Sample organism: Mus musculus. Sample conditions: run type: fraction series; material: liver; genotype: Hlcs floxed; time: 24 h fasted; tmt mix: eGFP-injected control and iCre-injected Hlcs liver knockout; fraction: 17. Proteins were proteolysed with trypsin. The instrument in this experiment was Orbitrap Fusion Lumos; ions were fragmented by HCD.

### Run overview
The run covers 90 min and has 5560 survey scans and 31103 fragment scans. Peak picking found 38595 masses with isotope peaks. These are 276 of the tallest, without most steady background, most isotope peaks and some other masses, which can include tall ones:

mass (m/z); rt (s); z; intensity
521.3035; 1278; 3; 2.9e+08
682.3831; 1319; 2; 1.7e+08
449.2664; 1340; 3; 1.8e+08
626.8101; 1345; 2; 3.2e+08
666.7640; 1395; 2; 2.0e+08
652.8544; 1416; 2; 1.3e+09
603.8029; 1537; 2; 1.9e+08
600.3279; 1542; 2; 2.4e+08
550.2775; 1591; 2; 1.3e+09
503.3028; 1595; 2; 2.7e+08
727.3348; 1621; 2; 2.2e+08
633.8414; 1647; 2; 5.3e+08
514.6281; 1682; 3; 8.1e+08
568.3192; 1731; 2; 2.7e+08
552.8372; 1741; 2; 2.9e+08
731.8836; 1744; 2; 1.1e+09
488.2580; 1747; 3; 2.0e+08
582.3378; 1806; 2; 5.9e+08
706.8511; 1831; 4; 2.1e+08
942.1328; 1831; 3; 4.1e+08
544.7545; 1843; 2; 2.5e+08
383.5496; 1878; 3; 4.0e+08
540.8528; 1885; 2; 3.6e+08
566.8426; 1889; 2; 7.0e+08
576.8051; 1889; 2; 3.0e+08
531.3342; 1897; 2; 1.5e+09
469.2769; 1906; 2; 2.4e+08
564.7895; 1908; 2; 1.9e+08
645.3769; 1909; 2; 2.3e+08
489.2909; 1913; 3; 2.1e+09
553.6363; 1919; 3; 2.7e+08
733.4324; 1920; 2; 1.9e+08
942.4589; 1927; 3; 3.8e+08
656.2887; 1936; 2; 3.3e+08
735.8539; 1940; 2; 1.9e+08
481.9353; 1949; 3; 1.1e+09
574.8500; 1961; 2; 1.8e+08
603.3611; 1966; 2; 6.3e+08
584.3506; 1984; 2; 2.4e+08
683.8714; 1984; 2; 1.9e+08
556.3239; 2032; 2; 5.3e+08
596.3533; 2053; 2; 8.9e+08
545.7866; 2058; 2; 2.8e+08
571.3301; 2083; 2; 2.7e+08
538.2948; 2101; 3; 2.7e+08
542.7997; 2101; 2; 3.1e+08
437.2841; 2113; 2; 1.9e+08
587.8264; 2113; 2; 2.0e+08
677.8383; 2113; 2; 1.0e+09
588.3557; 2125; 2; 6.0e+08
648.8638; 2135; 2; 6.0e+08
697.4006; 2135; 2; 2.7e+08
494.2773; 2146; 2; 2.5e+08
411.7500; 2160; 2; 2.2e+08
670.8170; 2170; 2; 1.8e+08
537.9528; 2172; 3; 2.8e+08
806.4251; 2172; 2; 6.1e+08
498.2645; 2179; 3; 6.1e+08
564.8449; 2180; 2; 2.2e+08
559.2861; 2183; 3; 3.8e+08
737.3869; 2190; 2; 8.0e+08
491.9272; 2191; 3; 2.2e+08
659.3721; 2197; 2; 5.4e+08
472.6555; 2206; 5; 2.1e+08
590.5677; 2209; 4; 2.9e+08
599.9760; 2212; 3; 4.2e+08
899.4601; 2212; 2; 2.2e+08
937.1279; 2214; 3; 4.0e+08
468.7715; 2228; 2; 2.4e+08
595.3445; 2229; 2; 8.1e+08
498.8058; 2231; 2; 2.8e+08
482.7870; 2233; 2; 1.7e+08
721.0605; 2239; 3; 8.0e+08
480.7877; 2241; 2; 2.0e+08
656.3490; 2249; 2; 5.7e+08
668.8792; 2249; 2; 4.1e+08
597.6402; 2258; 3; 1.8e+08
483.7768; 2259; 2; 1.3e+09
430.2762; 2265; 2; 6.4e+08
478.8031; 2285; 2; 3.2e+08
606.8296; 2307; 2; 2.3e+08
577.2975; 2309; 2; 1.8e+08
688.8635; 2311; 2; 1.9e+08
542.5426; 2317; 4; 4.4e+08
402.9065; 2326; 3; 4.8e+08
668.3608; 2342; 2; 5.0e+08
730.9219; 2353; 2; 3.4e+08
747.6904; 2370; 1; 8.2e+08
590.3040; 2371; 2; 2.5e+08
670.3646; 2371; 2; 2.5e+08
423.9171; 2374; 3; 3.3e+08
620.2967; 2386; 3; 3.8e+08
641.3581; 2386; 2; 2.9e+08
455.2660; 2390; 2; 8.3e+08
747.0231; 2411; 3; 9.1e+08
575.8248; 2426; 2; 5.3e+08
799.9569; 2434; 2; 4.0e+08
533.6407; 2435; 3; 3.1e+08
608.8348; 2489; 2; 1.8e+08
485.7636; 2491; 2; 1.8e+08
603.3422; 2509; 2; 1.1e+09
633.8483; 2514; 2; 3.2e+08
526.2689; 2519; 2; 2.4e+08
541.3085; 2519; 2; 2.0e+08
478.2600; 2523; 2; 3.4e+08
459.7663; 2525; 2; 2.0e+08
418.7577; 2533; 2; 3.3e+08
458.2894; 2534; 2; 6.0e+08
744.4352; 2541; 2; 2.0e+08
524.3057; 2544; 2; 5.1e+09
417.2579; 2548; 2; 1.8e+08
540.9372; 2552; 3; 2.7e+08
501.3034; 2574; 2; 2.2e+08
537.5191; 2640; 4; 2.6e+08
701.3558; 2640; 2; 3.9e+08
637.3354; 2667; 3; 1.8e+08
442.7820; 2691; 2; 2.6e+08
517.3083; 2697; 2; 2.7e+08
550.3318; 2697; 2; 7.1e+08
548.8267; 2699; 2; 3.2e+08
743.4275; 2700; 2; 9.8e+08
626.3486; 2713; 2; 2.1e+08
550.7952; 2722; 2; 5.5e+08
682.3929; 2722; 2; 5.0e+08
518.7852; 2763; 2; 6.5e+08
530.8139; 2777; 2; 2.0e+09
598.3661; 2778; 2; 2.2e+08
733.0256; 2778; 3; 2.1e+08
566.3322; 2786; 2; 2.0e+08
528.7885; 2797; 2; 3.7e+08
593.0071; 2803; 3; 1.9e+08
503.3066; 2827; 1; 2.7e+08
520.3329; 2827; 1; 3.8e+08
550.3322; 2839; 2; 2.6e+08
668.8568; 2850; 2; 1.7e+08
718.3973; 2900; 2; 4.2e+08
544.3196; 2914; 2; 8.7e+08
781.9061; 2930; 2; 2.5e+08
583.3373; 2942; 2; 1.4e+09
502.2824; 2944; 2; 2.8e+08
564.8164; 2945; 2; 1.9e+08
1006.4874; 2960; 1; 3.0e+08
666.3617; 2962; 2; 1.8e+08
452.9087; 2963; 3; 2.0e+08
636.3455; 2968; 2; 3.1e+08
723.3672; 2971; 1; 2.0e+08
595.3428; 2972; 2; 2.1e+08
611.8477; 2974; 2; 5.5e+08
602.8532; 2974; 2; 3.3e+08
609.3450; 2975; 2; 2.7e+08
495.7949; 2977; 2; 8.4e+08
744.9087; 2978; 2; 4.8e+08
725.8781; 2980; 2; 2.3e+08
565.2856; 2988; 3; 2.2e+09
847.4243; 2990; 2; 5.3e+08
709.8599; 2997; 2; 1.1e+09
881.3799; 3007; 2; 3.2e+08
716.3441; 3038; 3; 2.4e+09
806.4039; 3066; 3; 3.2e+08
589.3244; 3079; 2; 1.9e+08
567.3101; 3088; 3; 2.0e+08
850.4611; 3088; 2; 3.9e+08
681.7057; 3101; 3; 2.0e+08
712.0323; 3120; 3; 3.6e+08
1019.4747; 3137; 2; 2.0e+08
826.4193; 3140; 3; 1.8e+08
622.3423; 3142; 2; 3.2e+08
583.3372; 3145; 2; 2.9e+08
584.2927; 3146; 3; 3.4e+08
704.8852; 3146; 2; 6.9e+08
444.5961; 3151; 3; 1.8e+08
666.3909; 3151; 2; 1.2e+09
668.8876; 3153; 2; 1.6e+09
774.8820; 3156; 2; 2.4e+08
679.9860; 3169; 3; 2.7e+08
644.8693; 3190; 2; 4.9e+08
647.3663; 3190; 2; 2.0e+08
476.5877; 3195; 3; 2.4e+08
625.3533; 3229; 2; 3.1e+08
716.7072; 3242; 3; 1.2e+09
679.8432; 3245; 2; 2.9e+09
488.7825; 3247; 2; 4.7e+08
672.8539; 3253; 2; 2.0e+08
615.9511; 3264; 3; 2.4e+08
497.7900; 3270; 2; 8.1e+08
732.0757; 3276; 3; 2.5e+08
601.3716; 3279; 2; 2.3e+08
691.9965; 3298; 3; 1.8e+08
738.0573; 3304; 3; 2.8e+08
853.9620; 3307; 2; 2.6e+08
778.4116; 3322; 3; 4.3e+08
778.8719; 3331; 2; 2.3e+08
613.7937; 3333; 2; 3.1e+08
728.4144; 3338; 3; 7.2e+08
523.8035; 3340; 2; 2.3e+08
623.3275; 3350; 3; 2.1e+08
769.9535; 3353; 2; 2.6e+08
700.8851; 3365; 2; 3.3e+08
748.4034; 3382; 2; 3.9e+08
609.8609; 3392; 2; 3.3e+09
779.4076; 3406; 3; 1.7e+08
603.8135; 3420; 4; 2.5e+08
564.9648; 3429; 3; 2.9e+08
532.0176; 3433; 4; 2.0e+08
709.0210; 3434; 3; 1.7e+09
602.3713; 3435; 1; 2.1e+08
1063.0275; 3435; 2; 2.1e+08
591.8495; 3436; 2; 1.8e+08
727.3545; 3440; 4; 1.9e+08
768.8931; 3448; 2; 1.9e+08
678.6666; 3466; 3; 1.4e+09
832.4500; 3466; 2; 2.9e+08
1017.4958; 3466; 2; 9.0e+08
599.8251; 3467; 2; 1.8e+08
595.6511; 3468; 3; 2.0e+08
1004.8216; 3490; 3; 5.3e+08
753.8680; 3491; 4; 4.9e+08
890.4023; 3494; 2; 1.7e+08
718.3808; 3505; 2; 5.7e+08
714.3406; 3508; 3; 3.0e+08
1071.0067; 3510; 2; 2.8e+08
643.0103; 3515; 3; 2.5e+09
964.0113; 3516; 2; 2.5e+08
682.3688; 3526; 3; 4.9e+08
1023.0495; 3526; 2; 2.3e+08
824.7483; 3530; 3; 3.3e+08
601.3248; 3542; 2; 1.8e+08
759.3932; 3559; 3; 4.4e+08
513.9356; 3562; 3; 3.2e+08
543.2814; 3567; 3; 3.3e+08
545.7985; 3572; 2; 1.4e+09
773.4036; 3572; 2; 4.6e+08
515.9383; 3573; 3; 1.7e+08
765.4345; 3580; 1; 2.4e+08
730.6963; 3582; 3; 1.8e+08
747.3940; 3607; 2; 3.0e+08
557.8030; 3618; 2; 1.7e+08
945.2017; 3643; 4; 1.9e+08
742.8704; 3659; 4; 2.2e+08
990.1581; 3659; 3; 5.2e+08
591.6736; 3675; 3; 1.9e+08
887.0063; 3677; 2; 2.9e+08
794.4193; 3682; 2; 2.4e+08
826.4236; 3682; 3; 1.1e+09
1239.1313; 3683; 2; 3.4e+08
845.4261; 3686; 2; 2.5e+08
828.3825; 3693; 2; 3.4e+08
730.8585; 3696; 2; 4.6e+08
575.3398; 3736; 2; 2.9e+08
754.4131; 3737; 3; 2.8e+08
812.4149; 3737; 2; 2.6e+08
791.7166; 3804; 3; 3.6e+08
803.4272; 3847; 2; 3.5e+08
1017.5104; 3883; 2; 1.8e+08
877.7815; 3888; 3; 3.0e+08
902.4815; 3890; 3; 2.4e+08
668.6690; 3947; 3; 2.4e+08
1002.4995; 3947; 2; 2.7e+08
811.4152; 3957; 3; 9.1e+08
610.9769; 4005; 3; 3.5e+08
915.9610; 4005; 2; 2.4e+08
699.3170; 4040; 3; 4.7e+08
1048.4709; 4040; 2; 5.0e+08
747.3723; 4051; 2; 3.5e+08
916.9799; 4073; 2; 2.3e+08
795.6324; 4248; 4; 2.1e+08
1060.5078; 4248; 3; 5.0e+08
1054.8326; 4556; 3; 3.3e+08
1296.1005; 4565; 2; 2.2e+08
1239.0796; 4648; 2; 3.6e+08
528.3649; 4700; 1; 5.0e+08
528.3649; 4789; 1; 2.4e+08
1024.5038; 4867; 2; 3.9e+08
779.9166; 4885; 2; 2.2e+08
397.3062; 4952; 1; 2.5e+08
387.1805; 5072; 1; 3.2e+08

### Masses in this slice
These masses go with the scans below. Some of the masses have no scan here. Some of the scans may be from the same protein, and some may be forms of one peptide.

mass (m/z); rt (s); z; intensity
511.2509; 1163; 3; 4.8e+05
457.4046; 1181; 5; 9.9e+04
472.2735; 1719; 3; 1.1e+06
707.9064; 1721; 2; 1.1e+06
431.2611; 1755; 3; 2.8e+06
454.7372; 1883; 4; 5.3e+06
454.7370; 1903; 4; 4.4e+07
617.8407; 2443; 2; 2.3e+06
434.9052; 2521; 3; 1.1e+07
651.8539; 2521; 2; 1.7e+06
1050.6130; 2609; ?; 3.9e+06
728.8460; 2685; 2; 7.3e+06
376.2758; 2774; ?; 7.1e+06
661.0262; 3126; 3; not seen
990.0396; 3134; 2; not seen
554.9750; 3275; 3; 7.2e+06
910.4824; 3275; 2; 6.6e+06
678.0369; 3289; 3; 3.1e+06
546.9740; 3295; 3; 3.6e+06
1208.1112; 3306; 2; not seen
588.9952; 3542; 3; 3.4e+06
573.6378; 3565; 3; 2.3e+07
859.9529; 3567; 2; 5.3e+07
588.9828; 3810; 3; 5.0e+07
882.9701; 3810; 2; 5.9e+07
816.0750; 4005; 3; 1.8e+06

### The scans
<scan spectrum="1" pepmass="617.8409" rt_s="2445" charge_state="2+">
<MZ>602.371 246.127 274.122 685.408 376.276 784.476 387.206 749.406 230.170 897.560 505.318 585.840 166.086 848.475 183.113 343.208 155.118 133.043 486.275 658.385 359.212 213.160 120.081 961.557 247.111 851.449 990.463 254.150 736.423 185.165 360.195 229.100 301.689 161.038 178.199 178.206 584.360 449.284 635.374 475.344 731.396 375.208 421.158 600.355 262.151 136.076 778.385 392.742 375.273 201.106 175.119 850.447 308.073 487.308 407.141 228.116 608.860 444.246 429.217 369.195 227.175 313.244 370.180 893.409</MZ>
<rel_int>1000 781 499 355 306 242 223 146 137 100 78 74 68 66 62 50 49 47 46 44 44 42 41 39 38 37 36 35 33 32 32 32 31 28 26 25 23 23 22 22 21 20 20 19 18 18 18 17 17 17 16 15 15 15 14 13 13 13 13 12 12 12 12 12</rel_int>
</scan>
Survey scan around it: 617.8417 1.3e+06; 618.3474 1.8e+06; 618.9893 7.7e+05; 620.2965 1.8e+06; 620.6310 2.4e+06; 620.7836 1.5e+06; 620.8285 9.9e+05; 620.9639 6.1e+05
Ion assignments:
133.04 → a1
185.17 → internal IV-CO
213.16 → internal IV
227.18 → internal II
230.17 → intact tag
246.13 → a2
247.11 → internal VM(+15.99)
274.12 → b2
343.21 → y4-CH4SO^2
359.21 → a3
360.20 → internal IVM(+15.99)
369.20 → b3-H2O
375.21 → y4^2
376.28 → y1
387.21 → b3
486.28 → b4
487.31 → y2-H2O
505.32 → y2
584.36 → y3-H2O
585.84 → prec-CH4SO^2
602.37 → y3
685.41 → y4-CH4SO
731.40 → y4-H2O
749.41 → y4
784.48 → y5-CH4SO
848.48 → y5
897.56 → y6-CH4SO
961.56 → y6
Sequence: C(+57.02)IIVM(+15.99)PEK(+229.16) (near certain, 99%)

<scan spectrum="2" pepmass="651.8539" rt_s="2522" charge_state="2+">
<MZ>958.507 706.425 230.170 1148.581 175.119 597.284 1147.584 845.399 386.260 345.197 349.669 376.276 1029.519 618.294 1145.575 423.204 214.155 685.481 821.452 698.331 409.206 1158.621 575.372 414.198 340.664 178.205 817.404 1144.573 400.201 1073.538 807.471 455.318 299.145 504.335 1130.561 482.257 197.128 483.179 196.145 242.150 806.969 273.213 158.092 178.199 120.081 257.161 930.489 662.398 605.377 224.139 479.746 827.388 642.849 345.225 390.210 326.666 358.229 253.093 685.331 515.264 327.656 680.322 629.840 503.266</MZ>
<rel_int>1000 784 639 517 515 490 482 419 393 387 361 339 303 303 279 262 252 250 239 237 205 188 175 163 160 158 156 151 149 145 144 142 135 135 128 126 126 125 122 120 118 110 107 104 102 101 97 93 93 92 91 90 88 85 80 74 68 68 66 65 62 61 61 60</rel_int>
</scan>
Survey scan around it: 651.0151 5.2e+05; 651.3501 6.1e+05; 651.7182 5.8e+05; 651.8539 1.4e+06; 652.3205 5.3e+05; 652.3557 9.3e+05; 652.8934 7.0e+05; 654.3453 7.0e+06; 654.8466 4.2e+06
Ion assignments:
120.08 → F immonium
158.09 → y1-NH3
175.12 → y1
230.17 → intact tag
253.09 → internal HD
257.16 → y2-NH3
340.66 → b4-H2O^2
345.20 → b1
345.23 → y3
349.67 → b4^2
414.20 → b5-H2O^2
423.20 → b5^2
479.75 → b6^2
482.26 → b2
515.26 → b7^2
597.28 → b3
605.38 → y5
642.85 → prec-H2O^2
680.32 → b4-H2O
698.33 → b4
706.43 → y6
817.40 → a5
821.45 → y7
827.39 → b5-H2O
845.40 → b5
958.51 → y8
1029.52 → b7
Sequence: (+229.16)-DHDTFLAVR (near certain, 99%)

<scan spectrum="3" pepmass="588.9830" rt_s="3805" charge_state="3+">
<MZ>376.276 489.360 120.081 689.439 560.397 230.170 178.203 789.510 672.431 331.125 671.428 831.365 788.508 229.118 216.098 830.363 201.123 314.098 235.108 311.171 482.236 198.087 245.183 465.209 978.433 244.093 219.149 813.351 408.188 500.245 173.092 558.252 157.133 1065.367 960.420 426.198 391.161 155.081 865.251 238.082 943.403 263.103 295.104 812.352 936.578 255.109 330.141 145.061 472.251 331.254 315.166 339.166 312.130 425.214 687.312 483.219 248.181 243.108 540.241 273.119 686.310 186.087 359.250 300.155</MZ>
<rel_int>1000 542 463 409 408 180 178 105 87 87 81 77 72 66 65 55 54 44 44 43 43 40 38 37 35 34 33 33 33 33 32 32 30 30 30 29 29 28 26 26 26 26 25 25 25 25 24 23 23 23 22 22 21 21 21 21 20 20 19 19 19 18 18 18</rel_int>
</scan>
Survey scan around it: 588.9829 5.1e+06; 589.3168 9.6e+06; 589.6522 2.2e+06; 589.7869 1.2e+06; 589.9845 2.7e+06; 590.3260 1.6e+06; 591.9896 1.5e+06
Ion assignments:
120.08 → F immonium
145.06 → b2
186.09 → internal QG
198.09 → internal SQ-H2O
201.12 → internal LS
216.10 → internal SQ
229.12 → internal VE
230.17 → intact tag
235.11 → internal DF-CO
243.11 → internal QGG
244.09 → internal QD
245.18 → y2^2
255.11 → b3-H2O
263.10 → internal DF
273.12 → b3
300.16 → internal VEA
312.13 → b4-H2O
315.17 → internal GGLS
330.14 → b4
331.13 → internal SQD
359.25 → y1-NH3
376.28 → y1
391.16 → internal QDF
472.25 → a6
482.24 → b6-H2O
483.22 → b6-NH3
489.36 → y2
500.25 → b6
560.40 → y3
671.43 → y4-H2O
689.44 → y4
788.51 → y5
812.35 → b9-H2O
830.36 → b9
Sequence: GSQGGLSQDFVEALK(+229.16) (near certain, 98%)

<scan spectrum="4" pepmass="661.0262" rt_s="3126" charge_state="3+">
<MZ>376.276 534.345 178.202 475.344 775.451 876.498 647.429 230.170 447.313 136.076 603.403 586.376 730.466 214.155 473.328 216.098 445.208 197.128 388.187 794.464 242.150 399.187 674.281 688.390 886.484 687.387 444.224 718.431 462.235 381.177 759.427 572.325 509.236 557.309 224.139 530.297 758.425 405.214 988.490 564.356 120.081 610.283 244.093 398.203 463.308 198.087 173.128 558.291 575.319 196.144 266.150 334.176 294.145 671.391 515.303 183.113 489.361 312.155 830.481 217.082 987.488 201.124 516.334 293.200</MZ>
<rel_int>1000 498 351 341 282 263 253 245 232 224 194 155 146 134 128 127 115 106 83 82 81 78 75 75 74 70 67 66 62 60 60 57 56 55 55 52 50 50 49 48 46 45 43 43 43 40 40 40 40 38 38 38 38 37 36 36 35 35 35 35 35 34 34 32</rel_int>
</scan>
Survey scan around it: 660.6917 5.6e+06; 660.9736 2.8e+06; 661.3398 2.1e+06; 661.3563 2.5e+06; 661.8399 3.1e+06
Ion assignments:
230.17 → intact tag
376.28 → y1
463.31 → y2
564.36 → y3
687.39 → b5
688.39 → b5+i
758.43 → b6
759.43 → b6+i
886.48 → b7
Sequence: (+229.16)-AGISEAQLTDAETSK(+229.16) as its M+2 isotope (toss-up, 50%)

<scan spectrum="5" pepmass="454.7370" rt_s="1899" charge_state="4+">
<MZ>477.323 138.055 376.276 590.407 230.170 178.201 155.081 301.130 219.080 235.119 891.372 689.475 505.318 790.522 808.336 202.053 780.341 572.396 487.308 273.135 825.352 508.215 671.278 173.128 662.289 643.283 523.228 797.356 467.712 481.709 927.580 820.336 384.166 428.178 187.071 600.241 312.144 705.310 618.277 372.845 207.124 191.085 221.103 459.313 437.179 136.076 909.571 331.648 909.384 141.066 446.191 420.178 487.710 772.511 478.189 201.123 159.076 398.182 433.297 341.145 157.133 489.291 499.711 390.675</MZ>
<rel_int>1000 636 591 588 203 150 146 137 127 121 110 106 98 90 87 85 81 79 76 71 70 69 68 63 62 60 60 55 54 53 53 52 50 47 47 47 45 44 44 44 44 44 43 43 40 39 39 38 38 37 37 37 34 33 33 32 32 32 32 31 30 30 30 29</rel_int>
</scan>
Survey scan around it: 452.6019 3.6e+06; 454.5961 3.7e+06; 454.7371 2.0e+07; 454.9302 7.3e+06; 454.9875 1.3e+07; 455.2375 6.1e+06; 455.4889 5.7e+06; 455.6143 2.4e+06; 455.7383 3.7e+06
Ion assignments:
136.08 → Y immonium
155.08 → b2-CH4SO
159.08 → internal AD-CO
173.13 → internal TV-CO
187.07 → internal AD
191.09 → a2
201.12 → internal TV
207.12 → internal PH-CO
219.08 → b2
230.17 → intact tag
235.12 → internal PH
273.14 → internal HY-CO
301.13 → internal HY
341.15 → b4-CH4SO
376.28 → y1
398.18 → internal PHY
428.18 → b5-CH4SO
437.18 → internal DSPH
459.31 → y2-H2O
477.32 → y2
572.40 → y3-H2O
590.41 → y3
662.29 → b7-CH4SO
689.48 → y4
772.51 → y5-H2O
790.52 → y5
825.35 → b8-CH4SO
909.57 → y6-H2O
927.58 → y6
Sequence: AM(+15.99)ADSPHYHTVLTK(+229.16) (near certain, 99%)

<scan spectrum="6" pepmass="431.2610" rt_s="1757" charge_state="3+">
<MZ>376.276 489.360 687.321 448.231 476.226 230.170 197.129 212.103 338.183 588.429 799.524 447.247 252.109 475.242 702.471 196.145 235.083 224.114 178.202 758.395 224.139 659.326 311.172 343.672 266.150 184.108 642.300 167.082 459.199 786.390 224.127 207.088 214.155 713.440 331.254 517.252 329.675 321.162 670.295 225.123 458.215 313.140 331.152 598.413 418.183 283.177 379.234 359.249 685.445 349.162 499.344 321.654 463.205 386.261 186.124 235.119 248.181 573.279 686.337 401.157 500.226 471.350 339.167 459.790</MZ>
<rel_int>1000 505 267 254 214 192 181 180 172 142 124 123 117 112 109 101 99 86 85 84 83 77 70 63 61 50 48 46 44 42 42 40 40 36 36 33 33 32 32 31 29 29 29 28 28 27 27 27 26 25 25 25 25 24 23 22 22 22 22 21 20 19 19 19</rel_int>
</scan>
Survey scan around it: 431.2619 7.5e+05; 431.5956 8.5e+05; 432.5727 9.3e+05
Ion assignments:
184.11 → internal PN-CO
212.10 → internal PN
214.16 → a2
224.11 → internal NH-CO
224.14 → b2-H2O
225.12 → b2-NH3
230.17 → intact tag
235.12 → internal HP
252.11 → internal NH
311.17 → internal PNV
338.18 → b3-H2O
339.17 → b3-NH3
343.67 → b6-H2O^2
349.16 → internal NHP
359.25 → y1-NH3
376.28 → y1
448.23 → internal HPNV
463.21 → internal NHPN
471.35 → y2-H2O
475.24 → b4-H2O
476.23 → b4-NH3
489.36 → y2
573.28 → b5-NH3
588.43 → y3
685.45 → y4-NH3
686.34 → b6-H2O
687.32 → b6-NH3
702.47 → y4
786.39 → b7-NH3
799.52 → y5
Sequence: QLNHPNVIK(+229.16) (near certain, 99%)

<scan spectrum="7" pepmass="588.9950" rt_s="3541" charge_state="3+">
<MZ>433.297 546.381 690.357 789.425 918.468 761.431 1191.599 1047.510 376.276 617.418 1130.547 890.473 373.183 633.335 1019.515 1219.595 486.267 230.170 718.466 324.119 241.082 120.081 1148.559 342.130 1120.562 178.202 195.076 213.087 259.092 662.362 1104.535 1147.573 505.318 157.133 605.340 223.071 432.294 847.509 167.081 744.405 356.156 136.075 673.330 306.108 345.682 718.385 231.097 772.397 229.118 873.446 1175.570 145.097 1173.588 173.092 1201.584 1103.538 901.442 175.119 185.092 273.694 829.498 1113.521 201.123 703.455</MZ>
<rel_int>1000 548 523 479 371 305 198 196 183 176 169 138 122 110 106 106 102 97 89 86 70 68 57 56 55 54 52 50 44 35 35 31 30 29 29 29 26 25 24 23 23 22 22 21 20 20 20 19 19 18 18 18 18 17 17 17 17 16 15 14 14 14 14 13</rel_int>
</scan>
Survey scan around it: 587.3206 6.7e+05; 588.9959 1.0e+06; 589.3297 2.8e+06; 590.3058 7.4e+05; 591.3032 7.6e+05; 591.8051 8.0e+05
Ion assignments:
120.08 → F immonium
145.10 → internal TA-CO
173.09 → internal TA
201.12 → internal DI-CO
213.09 → internal ET-H2O
229.12 → internal DI
230.17 → intact tag
231.10 → internal ET
241.08 → internal EE-H2O
259.09 → internal EE
273.69 → y3^2
345.68 → b6^2
356.16 → b3-NH3
373.18 → b3
376.28 → y1
433.30 → y2
486.27 → b4
546.38 → y3
605.34 → a5
617.42 → y4
633.34 → b5
662.36 → a6
673.33 → b6-NH3
690.36 → b6
718.47 → y5
761.43 → a7
772.40 → b7-NH3
789.43 → b7
829.50 → y6-H2O
847.51 → y6
890.47 → a8
901.44 → b8-NH3
918.47 → b8
1019.52 → a9
1047.51 → b9
1120.56 → a10
1130.55 → b10-H2O
1148.56 → b10
1191.60 → a11
1201.58 → b11-H2O
1219.60 → b11
Sequence: RTDIFGVEETAIGK(+229.16) (near certain, 99%)

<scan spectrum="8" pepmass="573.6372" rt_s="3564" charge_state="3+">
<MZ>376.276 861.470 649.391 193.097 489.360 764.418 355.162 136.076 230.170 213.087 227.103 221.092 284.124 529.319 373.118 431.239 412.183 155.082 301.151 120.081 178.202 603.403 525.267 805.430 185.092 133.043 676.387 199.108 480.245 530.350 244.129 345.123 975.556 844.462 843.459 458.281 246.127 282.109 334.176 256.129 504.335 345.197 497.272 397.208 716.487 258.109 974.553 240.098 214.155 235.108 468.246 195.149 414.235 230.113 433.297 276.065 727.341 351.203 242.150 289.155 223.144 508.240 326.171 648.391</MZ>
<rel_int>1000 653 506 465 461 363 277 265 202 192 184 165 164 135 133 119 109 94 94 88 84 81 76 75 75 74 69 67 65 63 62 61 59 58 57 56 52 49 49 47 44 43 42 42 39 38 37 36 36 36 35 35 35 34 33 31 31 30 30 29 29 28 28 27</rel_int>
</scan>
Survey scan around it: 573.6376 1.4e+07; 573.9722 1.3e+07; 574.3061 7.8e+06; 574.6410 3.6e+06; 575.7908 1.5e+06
Ion assignments:
133.04 → C(cam) immonium
136.08 → Y immonium
155.08 → internal GP
185.09 → internal PD-CO
193.10 → a2
199.11 → internal PE-CO
213.09 → internal PD
214.16 → internal QL-CO
221.09 → b2
227.10 → internal PE
230.11 → internal EQ-CO
230.17 → intact tag
240.10 → internal EQ-H2O
242.15 → internal QL
258.11 → internal EQ
276.07 → internal DC(+57.02)
284.12 → internal GPE
326.17 → internal LPD
334.18 → b3
355.16 → internal PEQ
373.12 → internal PDC(+57.02)
376.28 → y1
397.21 → internal LGPE
412.18 → internal GPEQ
431.24 → y5^2
468.25 → internal PEQL
489.36 → y2
649.39 → y3
727.34 → b7-H2O
764.42 → y4
843.46 → y5-H2O
844.46 → y5-H2O+i
861.47 → y5
974.55 → y6
Sequence: GYLGPEQLPDC(+57.02)LK(+229.16) (near certain, 99%)

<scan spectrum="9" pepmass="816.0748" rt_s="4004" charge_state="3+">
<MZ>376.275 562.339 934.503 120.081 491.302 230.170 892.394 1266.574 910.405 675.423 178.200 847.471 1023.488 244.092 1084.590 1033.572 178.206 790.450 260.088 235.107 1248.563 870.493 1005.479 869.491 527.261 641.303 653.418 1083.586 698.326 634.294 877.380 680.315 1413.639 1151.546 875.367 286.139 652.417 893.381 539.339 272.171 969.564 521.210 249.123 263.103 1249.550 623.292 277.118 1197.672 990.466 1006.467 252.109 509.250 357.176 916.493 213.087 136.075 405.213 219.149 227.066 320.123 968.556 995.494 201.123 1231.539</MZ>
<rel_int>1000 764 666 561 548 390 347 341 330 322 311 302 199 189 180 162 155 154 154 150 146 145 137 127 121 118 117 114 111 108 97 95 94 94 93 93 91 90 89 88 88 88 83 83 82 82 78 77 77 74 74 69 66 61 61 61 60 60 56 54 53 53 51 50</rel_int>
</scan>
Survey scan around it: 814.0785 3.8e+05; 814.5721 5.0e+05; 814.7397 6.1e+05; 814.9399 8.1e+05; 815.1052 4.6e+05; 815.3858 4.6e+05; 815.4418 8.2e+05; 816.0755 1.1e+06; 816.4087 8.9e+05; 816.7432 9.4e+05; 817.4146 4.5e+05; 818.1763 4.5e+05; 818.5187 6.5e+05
Ion assignments:
120.08 → F immonium
213.09 → internal PD
230.17 → intact tag
235.11 → internal DF-CO
244.09 → internal QD
249.12 → a2
252.11 → internal HN
260.09 → internal SGD
263.10 → internal DF
277.12 → b2
286.14 → internal GDL
357.18 → internal DLQ
376.28 → y1
491.30 → y2
509.25 → b4-H2O
527.26 → b4
562.34 → y3
623.29 → b5-H2O
641.30 → b5
675.42 → y4
680.32 → b6-H2O
698.33 → b6
790.45 → y5
847.47 → y6
892.39 → b8-H2O
893.38 → b8-NH3
910.41 → b8
916.49 → y7-H2O
934.50 → y7
995.49 → a9
1005.48 → b9-H2O
1006.47 → b9-NH3
1023.49 → b9
1033.57 → y8
1151.55 → b10
1248.56 → b11-H2O
1249.55 → b11-NH3
1266.57 → b11
1413.64 → b12
Sequence: EFLHNGPDLQDFVSGDLADK(+229.16) (near certain, 99%)

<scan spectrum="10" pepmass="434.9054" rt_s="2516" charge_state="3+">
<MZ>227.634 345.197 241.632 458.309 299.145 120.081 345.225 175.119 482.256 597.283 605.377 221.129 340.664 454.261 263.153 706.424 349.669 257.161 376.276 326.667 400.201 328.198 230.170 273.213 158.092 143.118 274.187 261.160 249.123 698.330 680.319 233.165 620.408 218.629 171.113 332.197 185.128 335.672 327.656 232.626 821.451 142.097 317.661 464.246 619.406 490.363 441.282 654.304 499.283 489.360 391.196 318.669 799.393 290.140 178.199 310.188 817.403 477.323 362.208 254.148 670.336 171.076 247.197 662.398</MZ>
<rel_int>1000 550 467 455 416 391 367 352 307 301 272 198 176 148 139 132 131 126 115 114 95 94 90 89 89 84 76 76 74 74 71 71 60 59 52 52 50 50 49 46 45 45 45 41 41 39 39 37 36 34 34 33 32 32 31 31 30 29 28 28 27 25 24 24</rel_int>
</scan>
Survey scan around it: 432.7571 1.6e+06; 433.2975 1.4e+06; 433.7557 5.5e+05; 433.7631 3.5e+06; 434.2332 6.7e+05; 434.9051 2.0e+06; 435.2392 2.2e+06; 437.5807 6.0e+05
The same neutral mass as scan 2, in a different charge state and at about the same time. Recurring here: that scan's b3, b4, b4^2, y1, y3, y5, y6 and y7.
Ion assignments:
120.08 → F immonium
143.12 → internal AV-CO
158.09 → y1-NH3
171.11 → internal AV
175.12 → y1
185.13 → internal LA
221.13 → internal TF-CO
230.17 → intact tag
232.63 → b2-H2O^2
233.17 → internal FL-CO
241.63 → b2^2
249.12 → internal TF
257.16 → y2-NH3
261.16 → internal FL
274.19 → y2
290.14 → b3-H2O^2
299.15 → b3^2
328.20 → y3-NH3
332.20 → internal FLA
340.66 → b4-H2O^2
345.20 → b1
345.23 → y3
349.67 → b4^2
362.21 → internal TFL
441.28 → y4-NH3
454.26 → a2
458.31 → y4
464.25 → b2-H2O
482.26 → b2
597.28 → b3
605.38 → y5
670.34 → a4
680.32 → b4-H2O
698.33 → b4
706.42 → y6
821.45 → y7
Sequence: (+229.16)-DHDTFLAVR (near certain, 99%)

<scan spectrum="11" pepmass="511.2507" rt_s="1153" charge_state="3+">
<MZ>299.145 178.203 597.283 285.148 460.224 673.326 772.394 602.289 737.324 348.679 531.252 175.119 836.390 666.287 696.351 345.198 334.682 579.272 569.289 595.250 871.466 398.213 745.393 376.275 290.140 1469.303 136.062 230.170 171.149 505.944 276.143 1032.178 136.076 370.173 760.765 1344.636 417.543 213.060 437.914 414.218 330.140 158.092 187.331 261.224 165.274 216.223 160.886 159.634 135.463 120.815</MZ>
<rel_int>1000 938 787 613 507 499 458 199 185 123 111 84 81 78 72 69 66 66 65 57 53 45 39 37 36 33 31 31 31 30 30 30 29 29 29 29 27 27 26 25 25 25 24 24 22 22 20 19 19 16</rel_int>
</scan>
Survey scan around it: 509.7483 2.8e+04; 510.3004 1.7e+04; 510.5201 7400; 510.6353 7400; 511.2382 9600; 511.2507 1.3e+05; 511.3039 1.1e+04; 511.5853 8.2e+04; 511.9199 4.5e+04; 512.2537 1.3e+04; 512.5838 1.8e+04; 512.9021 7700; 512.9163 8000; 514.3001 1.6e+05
Ion assignments:
158.09 → y1-NH3
175.12 → y1
230.17 → intact tag
290.14 → b3-H2O^2
299.15 → b3^2
345.20 → b1
348.68 → b4^2
398.21 → b5^2
460.22 → b2
531.25 → y5-CH4SO
569.29 → a3
579.27 → b3-H2O
595.25 → y5
597.28 → b3
602.29 → y6-CH4SO
666.29 → y6
673.33 → y7-CH4SO
696.35 → b4
737.32 → y7
772.39 → y8-CH4SO
836.39 → y8
871.47 → y9-CH4SO
Sequence: (+229.16)-DN(+0.98)HVVAAGSM(+15.99)ER (near certain, 99%)

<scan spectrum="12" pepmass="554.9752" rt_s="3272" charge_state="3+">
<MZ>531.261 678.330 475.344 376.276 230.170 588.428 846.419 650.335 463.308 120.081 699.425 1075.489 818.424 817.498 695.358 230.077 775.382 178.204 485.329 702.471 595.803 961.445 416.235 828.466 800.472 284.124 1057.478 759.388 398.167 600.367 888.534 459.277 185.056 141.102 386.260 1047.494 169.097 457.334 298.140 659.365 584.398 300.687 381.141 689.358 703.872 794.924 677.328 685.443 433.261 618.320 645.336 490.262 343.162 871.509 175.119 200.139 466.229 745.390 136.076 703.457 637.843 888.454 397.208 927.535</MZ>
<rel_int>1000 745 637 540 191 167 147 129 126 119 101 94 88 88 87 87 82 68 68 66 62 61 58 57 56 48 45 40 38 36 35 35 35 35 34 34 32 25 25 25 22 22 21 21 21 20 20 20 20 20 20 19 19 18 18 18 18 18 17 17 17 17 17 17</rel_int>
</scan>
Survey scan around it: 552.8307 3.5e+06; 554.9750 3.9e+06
Ion assignments: no ion series assigned
Sequence: no reliable match

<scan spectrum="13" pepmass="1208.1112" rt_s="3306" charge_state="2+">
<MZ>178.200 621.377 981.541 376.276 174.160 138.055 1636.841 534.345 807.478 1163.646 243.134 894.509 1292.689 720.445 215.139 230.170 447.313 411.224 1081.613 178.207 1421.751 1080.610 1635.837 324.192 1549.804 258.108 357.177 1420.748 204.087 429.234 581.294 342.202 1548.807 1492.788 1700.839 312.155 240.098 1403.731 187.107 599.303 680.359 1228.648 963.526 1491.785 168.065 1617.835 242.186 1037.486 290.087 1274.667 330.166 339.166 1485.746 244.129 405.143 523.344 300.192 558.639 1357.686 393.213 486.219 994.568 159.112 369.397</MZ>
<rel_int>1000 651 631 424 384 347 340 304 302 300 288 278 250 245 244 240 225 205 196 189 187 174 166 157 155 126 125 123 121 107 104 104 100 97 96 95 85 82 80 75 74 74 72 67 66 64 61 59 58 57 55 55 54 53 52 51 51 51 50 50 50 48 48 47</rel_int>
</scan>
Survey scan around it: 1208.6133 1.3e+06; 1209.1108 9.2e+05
Ion assignments:
159.11 → internal VS-CO
187.11 → internal VS
215.14 → a2
230.17 → intact tag
240.10 → internal QE-H2O
243.13 → b2
244.13 → internal VSG
258.11 → internal QE
300.19 → internal LVS
324.19 → b3-H2O
342.20 → b3
376.28 → y1
405.14 → internal QEM(+15.99)
411.22 → b4-H2O
429.23 → b4
447.31 → y2
534.35 → y3
599.30 → b6-H2O
621.38 → y4
720.45 → y5
807.48 → y6
894.51 → y7
963.53 → y8-H2O
981.54 → y8
1080.61 → y9
1081.61 → y9+i
1163.65 → y10-CH4SO
1292.69 → y11-CH4SO
1420.75 → y12-CH4SO
1421.75 → y12-CH4SO+i
1491.79 → y13-CH4SO
1492.79 → y13-CH4SO+i
1548.81 → y14-CH4SO
1549.80 → y14-CH4SO+i
1635.84 → y15-CH4SO
Sequence: ELVSSTVSGAQEM(+15.99)VSSSVSSAK(+229.16) (near certain, 99%)

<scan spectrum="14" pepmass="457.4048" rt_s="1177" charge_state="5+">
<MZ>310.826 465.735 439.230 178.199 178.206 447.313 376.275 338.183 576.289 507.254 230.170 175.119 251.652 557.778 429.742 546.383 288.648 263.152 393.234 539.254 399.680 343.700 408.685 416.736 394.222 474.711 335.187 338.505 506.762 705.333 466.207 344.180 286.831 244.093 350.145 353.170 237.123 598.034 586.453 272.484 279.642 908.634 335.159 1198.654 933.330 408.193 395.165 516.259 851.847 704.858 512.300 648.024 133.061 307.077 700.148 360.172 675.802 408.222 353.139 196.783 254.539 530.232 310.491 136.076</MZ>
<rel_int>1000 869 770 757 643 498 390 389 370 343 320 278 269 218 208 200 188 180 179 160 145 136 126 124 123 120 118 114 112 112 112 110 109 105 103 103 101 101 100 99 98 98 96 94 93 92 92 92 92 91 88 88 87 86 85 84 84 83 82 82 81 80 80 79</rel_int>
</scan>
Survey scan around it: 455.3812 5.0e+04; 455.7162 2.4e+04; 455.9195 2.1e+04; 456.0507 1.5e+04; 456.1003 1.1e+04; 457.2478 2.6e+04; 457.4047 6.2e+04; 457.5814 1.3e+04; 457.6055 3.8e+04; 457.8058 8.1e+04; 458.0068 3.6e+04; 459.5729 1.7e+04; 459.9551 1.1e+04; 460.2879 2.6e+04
Ion assignments:
136.08 → Y immonium
175.12 → y1
230.17 → intact tag
244.09 → internal DQ
272.48 → b4^3
279.64 → y4-H2O^2
288.65 → y4^2
310.83 → b5^3
335.19 → b3-NH3^2
338.18 → y2
343.70 → b3^2
353.17 → y5^2
393.23 → b1
395.17 → internal QEH
408.19 → y6-H2O^2
408.22 → b4^2
408.69 → y6-NH3^2
439.23 → y3
465.74 → b5^2
474.71 → y7^2
530.23 → y8-H2O^2
539.25 → b6^2
576.29 → y4
705.33 → y5
Sequence: (+229.16)-YHREDM(+15.99)EEDQEHTYR (near certain, 99%)

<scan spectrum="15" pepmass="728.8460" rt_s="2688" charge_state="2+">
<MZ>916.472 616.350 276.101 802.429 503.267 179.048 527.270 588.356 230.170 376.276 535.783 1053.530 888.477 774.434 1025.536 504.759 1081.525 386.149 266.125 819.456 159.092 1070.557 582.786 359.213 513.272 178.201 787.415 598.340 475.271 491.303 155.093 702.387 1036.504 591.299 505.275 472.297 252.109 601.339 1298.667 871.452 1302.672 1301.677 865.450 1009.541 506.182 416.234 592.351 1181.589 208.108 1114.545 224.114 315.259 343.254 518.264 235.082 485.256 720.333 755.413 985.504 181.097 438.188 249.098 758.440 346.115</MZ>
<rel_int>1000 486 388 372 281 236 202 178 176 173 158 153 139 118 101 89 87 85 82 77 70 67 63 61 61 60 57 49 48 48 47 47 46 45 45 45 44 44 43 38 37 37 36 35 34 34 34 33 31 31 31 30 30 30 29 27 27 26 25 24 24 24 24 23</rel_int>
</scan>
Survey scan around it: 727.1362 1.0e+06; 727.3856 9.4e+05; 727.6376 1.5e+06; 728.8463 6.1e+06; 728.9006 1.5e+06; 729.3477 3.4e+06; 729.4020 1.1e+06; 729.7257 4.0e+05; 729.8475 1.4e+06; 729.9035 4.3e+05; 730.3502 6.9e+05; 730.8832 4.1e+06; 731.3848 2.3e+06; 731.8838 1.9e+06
Ion assignments:
159.09 → W immonium
179.05 → y1
224.11 → internal NH-CO
230.17 → intact tag
252.11 → internal NH
266.13 → internal HQ
276.10 → y2
359.21 → b1
386.15 → y3-H2O
416.23 → b2
438.19 → internal WNH
475.27 → a3
485.26 → b3-H2O
503.27 → b3
518.26 → b7-H2O^2
527.27 → b7^2
582.79 → b8-NH3^2
588.36 → a4
591.30 → b8^2
598.34 → b4-H2O
616.35 → b4
720.33 → prec-NH3^2
774.43 → a5
802.43 → b5
888.48 → a6
916.47 → b6
1025.54 → a7
1036.50 → b7-NH3
1053.53 → b7
1181.59 → b8
Sequence: (+229.16)-EGSIWNHQPC(+57.02) (near certain, 99%)

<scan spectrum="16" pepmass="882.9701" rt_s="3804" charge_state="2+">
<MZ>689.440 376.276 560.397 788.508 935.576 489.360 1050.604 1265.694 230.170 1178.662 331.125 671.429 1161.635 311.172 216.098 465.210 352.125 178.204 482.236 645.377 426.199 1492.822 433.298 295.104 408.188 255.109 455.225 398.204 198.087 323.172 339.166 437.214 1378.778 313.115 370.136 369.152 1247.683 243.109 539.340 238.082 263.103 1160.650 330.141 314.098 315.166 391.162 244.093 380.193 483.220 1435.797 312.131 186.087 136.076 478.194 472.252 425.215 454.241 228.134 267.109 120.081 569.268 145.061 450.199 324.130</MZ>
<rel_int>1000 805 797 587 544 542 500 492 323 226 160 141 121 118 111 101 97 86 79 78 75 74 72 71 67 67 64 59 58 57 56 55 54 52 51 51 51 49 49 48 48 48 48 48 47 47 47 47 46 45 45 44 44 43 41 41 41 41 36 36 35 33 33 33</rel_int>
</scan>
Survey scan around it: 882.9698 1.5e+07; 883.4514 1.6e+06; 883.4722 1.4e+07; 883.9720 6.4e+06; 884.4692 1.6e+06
Same neutral mass as scan 3, at another charge and at about the same time. Shared peaks include that scan's b2, b4, y1, y2, y3, y4 and y5.
Ion assignments:
120.08 → F immonium
145.06 → b2
186.09 → internal QG
198.09 → internal SQ-H2O
216.10 → internal SQ
228.13 → internal GGL
230.17 → intact tag
243.11 → internal QGG
244.09 → internal QD
255.11 → b3-H2O
263.10 → internal DF
312.13 → b4-H2O
313.12 → b4-NH3
315.17 → internal GGLS
330.14 → b4
331.13 → internal SQD
369.15 → b5-H2O
370.14 → b5-NH3
376.28 → y1
391.16 → internal QDF
478.19 → internal SQDF
482.24 → b6-H2O
483.22 → b6-NH3
489.36 → y2
560.40 → y3
569.27 → b7-H2O
671.43 → y4-H2O
689.44 → y4
788.51 → y5
935.58 → y6
1050.60 → y7
1160.65 → y8-H2O
1161.64 → y8-NH3
1178.66 → y8
1247.68 → y9-H2O
1265.69 → y9
1378.78 → y10
1435.80 → y11
1492.82 → y12
Sequence: GSQGGLSQDFVEALK(+229.16) (near certain, 99%)

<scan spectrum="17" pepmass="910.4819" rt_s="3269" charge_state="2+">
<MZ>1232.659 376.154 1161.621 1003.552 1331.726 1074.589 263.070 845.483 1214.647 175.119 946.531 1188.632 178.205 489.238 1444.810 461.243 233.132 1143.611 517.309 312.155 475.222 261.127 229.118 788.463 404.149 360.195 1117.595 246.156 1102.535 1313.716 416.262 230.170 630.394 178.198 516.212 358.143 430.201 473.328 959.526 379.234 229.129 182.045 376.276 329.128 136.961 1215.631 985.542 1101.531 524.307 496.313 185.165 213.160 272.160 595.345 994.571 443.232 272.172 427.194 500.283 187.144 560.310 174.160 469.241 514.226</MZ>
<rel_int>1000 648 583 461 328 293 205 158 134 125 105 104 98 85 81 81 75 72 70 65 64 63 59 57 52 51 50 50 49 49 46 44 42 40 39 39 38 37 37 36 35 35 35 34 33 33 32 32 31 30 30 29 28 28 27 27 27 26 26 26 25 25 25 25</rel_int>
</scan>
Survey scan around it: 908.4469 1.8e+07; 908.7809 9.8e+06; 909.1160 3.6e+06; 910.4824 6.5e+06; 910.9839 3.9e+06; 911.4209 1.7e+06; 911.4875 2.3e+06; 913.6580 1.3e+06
Ion assignments:
175.12 → y1
185.17 → internal LV-CO
213.16 → internal LV
229.12 → b2
229.13 → y2-NH3
233.13 → internal M(+15.99)L-CO
246.16 → y2
261.13 → internal M(+15.99)L
263.07 → internal DM(+15.99)
272.16 → internal GTI
312.16 → b3-CH4SO
358.14 → b3-H2O
360.20 → internal M(+15.99)LV
376.15 → b3
416.26 → y4
461.24 → a4
475.22 → internal DM(+15.99)LV
489.24 → b4
500.28 → y5-NH3
517.31 → y5
524.31 → b5-CH4SO
595.35 → b6-CH4SO
630.39 → y6
788.46 → y8
845.48 → y9
946.53 → y10
985.54 → y11-H2O
1003.55 → y11
1074.59 → y12
1143.61 → y13-H2O
1161.62 → y13
1214.65 → y14-H2O
1215.63 → y14-NH3
1232.66 → y14
1313.72 → y15-H2O
1331.73 → y15
1444.81 → y16
Sequence: LDM(+15.99)LVASAGTGGTITGIAR (near certain, 99%)

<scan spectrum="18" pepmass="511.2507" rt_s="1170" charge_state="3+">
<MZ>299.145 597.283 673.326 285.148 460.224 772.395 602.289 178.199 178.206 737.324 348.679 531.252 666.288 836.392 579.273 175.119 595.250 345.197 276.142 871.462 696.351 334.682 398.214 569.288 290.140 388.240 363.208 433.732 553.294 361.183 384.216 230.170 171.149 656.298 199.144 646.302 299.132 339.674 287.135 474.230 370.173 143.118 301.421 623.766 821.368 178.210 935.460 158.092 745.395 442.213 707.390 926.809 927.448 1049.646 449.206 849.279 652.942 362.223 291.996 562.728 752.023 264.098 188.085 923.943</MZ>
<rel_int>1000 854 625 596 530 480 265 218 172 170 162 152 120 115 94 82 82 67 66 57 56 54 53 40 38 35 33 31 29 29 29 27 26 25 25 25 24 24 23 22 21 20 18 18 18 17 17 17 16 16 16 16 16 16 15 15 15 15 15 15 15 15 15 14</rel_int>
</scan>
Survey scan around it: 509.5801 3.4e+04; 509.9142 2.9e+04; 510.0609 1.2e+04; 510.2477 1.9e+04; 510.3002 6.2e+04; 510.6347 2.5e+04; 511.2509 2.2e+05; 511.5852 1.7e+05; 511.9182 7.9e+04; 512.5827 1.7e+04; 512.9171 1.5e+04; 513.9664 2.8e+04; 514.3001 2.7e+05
The same precursor as scan 11 and at about the same time. The peaks in common include that scan's b4, b4^2, b5^2, y1, y5, y6, y7 and y8.
Ion assignments:
158.09 → y1-NH3
171.15 → internal VV-CO
175.12 → y1
199.14 → internal VV
230.17 → intact tag
287.14 → y2-NH3
290.14 → b3-H2O^2
299.15 → b3^2
339.67 → b4-H2O^2
345.20 → b1
348.68 → b4^2
398.21 → b5^2
433.73 → b6^2
442.21 → b2-H2O
460.22 → b2
474.23 → y4-CH4SO
531.25 → y5-CH4SO
569.29 → a3
579.27 → b3-H2O
595.25 → y5
597.28 → b3
602.29 → y6-CH4SO
666.29 → y6
673.33 → y7-CH4SO
696.35 → b4
737.32 → y7
772.40 → y8-CH4SO
836.39 → y8
871.46 → y9-CH4SO
935.46 → y9
Sequence: (+229.16)-DN(+0.98)HVVAAGSM(+15.99)ER (near certain, 99%)

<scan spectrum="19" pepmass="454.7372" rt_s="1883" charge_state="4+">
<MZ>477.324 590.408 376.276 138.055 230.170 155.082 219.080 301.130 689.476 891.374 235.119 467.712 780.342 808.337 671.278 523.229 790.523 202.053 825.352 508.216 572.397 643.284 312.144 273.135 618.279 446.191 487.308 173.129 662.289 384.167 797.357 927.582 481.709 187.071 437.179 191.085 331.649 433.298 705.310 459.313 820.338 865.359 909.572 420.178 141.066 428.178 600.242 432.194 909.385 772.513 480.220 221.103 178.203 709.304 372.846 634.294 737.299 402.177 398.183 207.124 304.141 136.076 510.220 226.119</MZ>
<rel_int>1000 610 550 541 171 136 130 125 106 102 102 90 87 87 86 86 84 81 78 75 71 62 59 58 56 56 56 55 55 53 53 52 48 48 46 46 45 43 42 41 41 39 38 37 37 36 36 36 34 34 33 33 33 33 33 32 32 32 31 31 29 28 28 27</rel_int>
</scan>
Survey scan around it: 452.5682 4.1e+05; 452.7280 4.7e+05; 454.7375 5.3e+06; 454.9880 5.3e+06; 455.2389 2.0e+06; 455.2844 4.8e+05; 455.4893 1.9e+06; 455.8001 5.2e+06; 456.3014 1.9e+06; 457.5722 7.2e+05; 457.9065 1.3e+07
The same precursor as scan 5 and at about the same time. The peaks in common include that scan's b2, y1, y2, y3, y4, y5 and y6.
Ion assignments:
136.08 → Y immonium
155.08 → b2-CH4SO
187.07 → internal AD
191.09 → a2
207.12 → internal PH-CO
219.08 → b2
226.12 → b3-CH4SO
230.17 → intact tag
235.12 → internal PH
273.14 → internal HY-CO
301.13 → internal HY
376.28 → y1
384.17 → internal YHT-H2O
398.18 → internal PHY
402.18 → internal YHT
428.18 → b5-CH4SO
437.18 → internal DSPH
459.31 → y2-H2O
477.32 → y2
572.40 → y3-H2O
590.41 → y3
662.29 → b7-CH4SO
689.48 → y4
772.51 → y5-H2O
790.52 → y5
825.35 → b8-CH4SO
909.57 → y6-H2O
927.58 → y6
Sequence: AM(+15.99)ADSPHYHTVLTK(+229.16) (near certain, 99%)

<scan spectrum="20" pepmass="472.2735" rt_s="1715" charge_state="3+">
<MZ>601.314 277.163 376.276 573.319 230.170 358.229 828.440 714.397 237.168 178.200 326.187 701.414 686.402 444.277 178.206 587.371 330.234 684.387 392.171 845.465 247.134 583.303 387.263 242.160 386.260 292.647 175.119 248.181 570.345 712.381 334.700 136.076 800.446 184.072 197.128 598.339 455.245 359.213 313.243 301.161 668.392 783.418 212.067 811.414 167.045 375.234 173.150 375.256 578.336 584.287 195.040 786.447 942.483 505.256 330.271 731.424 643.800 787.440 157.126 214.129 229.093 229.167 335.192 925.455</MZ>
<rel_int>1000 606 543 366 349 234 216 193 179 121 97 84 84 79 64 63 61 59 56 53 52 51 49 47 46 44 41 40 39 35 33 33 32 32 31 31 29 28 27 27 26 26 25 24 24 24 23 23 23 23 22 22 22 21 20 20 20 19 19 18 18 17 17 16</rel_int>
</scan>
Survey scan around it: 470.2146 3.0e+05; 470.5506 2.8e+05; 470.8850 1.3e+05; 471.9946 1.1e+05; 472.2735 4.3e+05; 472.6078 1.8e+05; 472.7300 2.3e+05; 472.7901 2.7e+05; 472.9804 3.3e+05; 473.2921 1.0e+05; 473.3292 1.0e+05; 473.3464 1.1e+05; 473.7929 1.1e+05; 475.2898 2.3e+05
Ion assignments:
229.09 → internal NN
230.17 → intact tag
237.17 → y2^2
330.23 → a1
358.23 → b1
376.28 → y1
444.28 → a2
455.25 → b2-NH3
570.35 → y3-NH3
573.32 → a3
583.30 → b3-H2O
584.29 → b3-NH3
587.37 → y3
601.31 → b3
684.39 → y4-NH3
686.40 → a4
701.41 → y4
714.40 → b4
800.45 → a5
811.41 → b5-NH3
828.44 → b5
925.46 → b6-NH3
942.48 → b6
Sequence: (+229.16)-QNEINNPK(+229.16) (near certain, 99%)

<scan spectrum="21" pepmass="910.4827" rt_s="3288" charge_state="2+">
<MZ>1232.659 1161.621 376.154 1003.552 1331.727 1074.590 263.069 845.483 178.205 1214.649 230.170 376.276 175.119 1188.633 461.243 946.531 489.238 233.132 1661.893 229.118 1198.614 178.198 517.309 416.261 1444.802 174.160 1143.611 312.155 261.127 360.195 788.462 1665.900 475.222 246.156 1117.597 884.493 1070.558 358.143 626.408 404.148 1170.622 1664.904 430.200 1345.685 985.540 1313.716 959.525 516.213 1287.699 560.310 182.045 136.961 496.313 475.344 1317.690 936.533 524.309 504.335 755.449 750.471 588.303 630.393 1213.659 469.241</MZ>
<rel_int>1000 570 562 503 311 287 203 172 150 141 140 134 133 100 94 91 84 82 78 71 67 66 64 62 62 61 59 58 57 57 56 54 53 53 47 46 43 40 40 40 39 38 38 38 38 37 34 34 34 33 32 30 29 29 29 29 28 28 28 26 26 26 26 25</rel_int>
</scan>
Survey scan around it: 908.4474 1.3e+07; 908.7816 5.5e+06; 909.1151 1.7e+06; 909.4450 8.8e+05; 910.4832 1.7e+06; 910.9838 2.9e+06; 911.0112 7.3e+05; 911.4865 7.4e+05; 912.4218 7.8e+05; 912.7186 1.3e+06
The same precursor as scan 17 and at about the same time. Recurring here: that scan's y9, y10, y11, y12, y13, y14, y15 and y16.
Ion assignments:
175.12 → y1
229.12 → b2
233.13 → internal M(+15.99)L-CO
246.16 → y2
261.13 → internal M(+15.99)L
263.07 → internal DM(+15.99)
312.16 → b3-CH4SO
358.14 → b3-H2O
360.20 → internal M(+15.99)LV
376.15 → b3
416.26 → y4
461.24 → a4
475.22 → internal DM(+15.99)LV
489.24 → b4
517.31 → y5
524.31 → b5-CH4SO
560.31 → a5
588.30 → b5
630.39 → y6
788.46 → y8
845.48 → y9
946.53 → y10
985.54 → y11-H2O
1003.55 → y11
1074.59 → y12
1143.61 → y13-H2O
1161.62 → y13
1214.65 → y14-H2O
1232.66 → y14
1313.72 → y15-H2O
1331.73 → y15
1444.80 → y16
Sequence: LDM(+15.99)LVASAGTGGTITGIAR (near certain, 99%)

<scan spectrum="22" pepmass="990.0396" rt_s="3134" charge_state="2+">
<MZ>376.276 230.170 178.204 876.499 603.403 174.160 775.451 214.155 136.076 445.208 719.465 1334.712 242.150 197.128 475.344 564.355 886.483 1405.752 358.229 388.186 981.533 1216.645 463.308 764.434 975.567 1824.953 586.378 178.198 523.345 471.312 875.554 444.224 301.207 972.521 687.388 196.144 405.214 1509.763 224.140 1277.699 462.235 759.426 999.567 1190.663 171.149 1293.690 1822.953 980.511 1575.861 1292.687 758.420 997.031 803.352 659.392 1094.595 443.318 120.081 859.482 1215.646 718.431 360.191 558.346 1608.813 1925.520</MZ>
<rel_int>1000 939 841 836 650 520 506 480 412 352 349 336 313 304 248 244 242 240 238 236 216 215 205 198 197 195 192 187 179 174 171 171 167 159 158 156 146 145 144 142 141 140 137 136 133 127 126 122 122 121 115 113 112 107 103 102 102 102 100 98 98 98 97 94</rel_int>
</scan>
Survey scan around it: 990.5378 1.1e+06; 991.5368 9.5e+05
Ion assignments:
230.17 → intact tag
301.21 → b1
358.23 → b2
376.28 → y1
443.32 → a3
463.31 → y2
471.31 → b3
558.35 → b4
564.36 → y3
659.39 → a5
687.39 → b5
758.42 → b6
764.43 → y5
886.48 → b7
980.51 → y7
981.53 → prec-NH3^2
999.57 → b8
1215.65 → b10
1292.69 → y10
1293.69 → y10+i
Sequence: (+229.16)-AGISEAQLTDAETSK(+229.16) (near certain, 99%)

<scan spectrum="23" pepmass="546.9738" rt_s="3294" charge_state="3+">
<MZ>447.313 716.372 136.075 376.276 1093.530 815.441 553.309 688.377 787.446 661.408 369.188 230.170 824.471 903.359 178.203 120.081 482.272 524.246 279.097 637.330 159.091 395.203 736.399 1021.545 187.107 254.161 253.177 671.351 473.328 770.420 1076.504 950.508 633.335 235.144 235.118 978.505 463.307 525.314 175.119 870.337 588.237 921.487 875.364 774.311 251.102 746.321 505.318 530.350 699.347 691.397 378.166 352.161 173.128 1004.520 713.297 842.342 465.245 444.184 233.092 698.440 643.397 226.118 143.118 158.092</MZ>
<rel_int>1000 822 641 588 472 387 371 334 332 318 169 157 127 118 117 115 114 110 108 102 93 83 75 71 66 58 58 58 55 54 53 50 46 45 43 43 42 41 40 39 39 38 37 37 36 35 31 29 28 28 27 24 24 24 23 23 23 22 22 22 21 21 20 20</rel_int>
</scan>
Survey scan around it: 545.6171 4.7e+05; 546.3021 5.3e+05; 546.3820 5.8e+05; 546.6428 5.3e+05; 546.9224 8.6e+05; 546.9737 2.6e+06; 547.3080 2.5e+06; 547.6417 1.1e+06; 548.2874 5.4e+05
Ion assignments:
136.08 → Y immonium
230.17 → intact tag
251.10 → internal YD-CO
254.16 → b2
279.10 → internal YD
352.16 → b3-NH3
369.19 → b3
376.28 → y1
378.17 → internal VYD
447.31 → y2
465.25 → b4-NH3
482.27 → b4
525.31 → a5
553.31 → b5
643.40 → y4-H2O
661.41 → y4
688.38 → a6
699.35 → b6-NH3
716.37 → b6
787.45 → a7
815.44 → b7
824.47 → y5
950.51 → a8
978.51 → b8
1076.50 → b9-NH3
1093.53 → b9
Sequence: RPDIAYVYDVAK(+229.16) (near certain, 99%)

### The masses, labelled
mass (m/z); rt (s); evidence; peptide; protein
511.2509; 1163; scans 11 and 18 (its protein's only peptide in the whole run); (+229.16)-DN(+0.98)HVVAAGSM(+15.99)ER; Qprt (rests on one peptide)
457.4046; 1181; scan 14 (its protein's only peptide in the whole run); (+229.16)-YHREDM(+15.99)EEDQEHTYR; Tm9sf4 (rests on one peptide)
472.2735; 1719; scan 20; (+229.16)-QNEINNPK(+229.16); Sf3a1
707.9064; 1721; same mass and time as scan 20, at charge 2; (+229.16)-QNEINNPK(+229.16); Sf3a1
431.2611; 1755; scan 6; QLNHPNVIK(+229.16); Nek7
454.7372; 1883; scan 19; AM(+15.99)ADSPHYHTVLTK(+229.16); Cbs
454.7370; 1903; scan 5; AM(+15.99)ADSPHYHTVLTK(+229.16); Cbs
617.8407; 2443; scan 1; C(+57.02)IIVM(+15.99)PEK(+229.16); Cbs
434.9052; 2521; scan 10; (+229.16)-DHDTFLAVR; Lman2
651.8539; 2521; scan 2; (+229.16)-DHDTFLAVR; Lman2
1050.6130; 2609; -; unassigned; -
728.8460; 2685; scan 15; (+229.16)-EGSIWNHQPC(+57.02); Lman2
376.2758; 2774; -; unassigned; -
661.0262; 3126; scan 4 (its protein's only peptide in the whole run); (+229.16)-AGISEAQLTDAETSK(+229.16) as its M+2 isotope (uncertain); Was, if the peptide is right (rests on one peptide)
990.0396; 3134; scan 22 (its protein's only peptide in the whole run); (+229.16)-AGISEAQLTDAETSK(+229.16); Was (rests on one peptide)
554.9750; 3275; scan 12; unassigned; -
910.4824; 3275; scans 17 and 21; LDM(+15.99)LVASAGTGGTITGIAR; Cbs
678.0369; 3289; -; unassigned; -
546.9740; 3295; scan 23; RPDIAYVYDVAK(+229.16); Nek7
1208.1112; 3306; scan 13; ELVSSTVSGAQEM(+15.99)VSSSVSSAK(+229.16); Plin3
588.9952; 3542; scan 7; RTDIFGVEETAIGK(+229.16); Sf3a1
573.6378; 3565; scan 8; GYLGPEQLPDC(+57.02)LK(+229.16); Mdh2
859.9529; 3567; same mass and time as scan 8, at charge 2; GYLGPEQLPDC(+57.02)LK(+229.16); Mdh2
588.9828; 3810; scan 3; GSQGGLSQDFVEALK(+229.16); Ldhd
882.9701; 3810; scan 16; GSQGGLSQDFVEALK(+229.16); Ldhd
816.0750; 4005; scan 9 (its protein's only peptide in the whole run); EFLHNGPDLQDFVSGDLADK(+229.16); Lias (rests on one peptide)

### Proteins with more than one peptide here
- Scans 1, 5, 17, 19 and 21: 3 peptides of Cystathionine beta-synthase (Cbs, Q91WT9). These scans cover residues 56-69, 162-169 and 245-263 of its 561 residues.
- Scans 2, 10 and 15: 2 peptides of Vesicular integral-membrane protein VIP36 (Lman2, Q9DBH5). These scans cover residues 100-109 and 212-220 of its 358 residues.
- Scans 6 and 23: 2 peptides of Serine/threonine-protein kinase Nek7 (Nek7, Q9ES74). These scans cover residues 88-96 and 282-293 of its 302 residues.
- Scans 7 and 20: 2 peptides of Splicing factor 3A subunit 1 (Sf3a1, Q8K4Z5). These scans cover residues 73-80 and 471-484 of its 791 residues.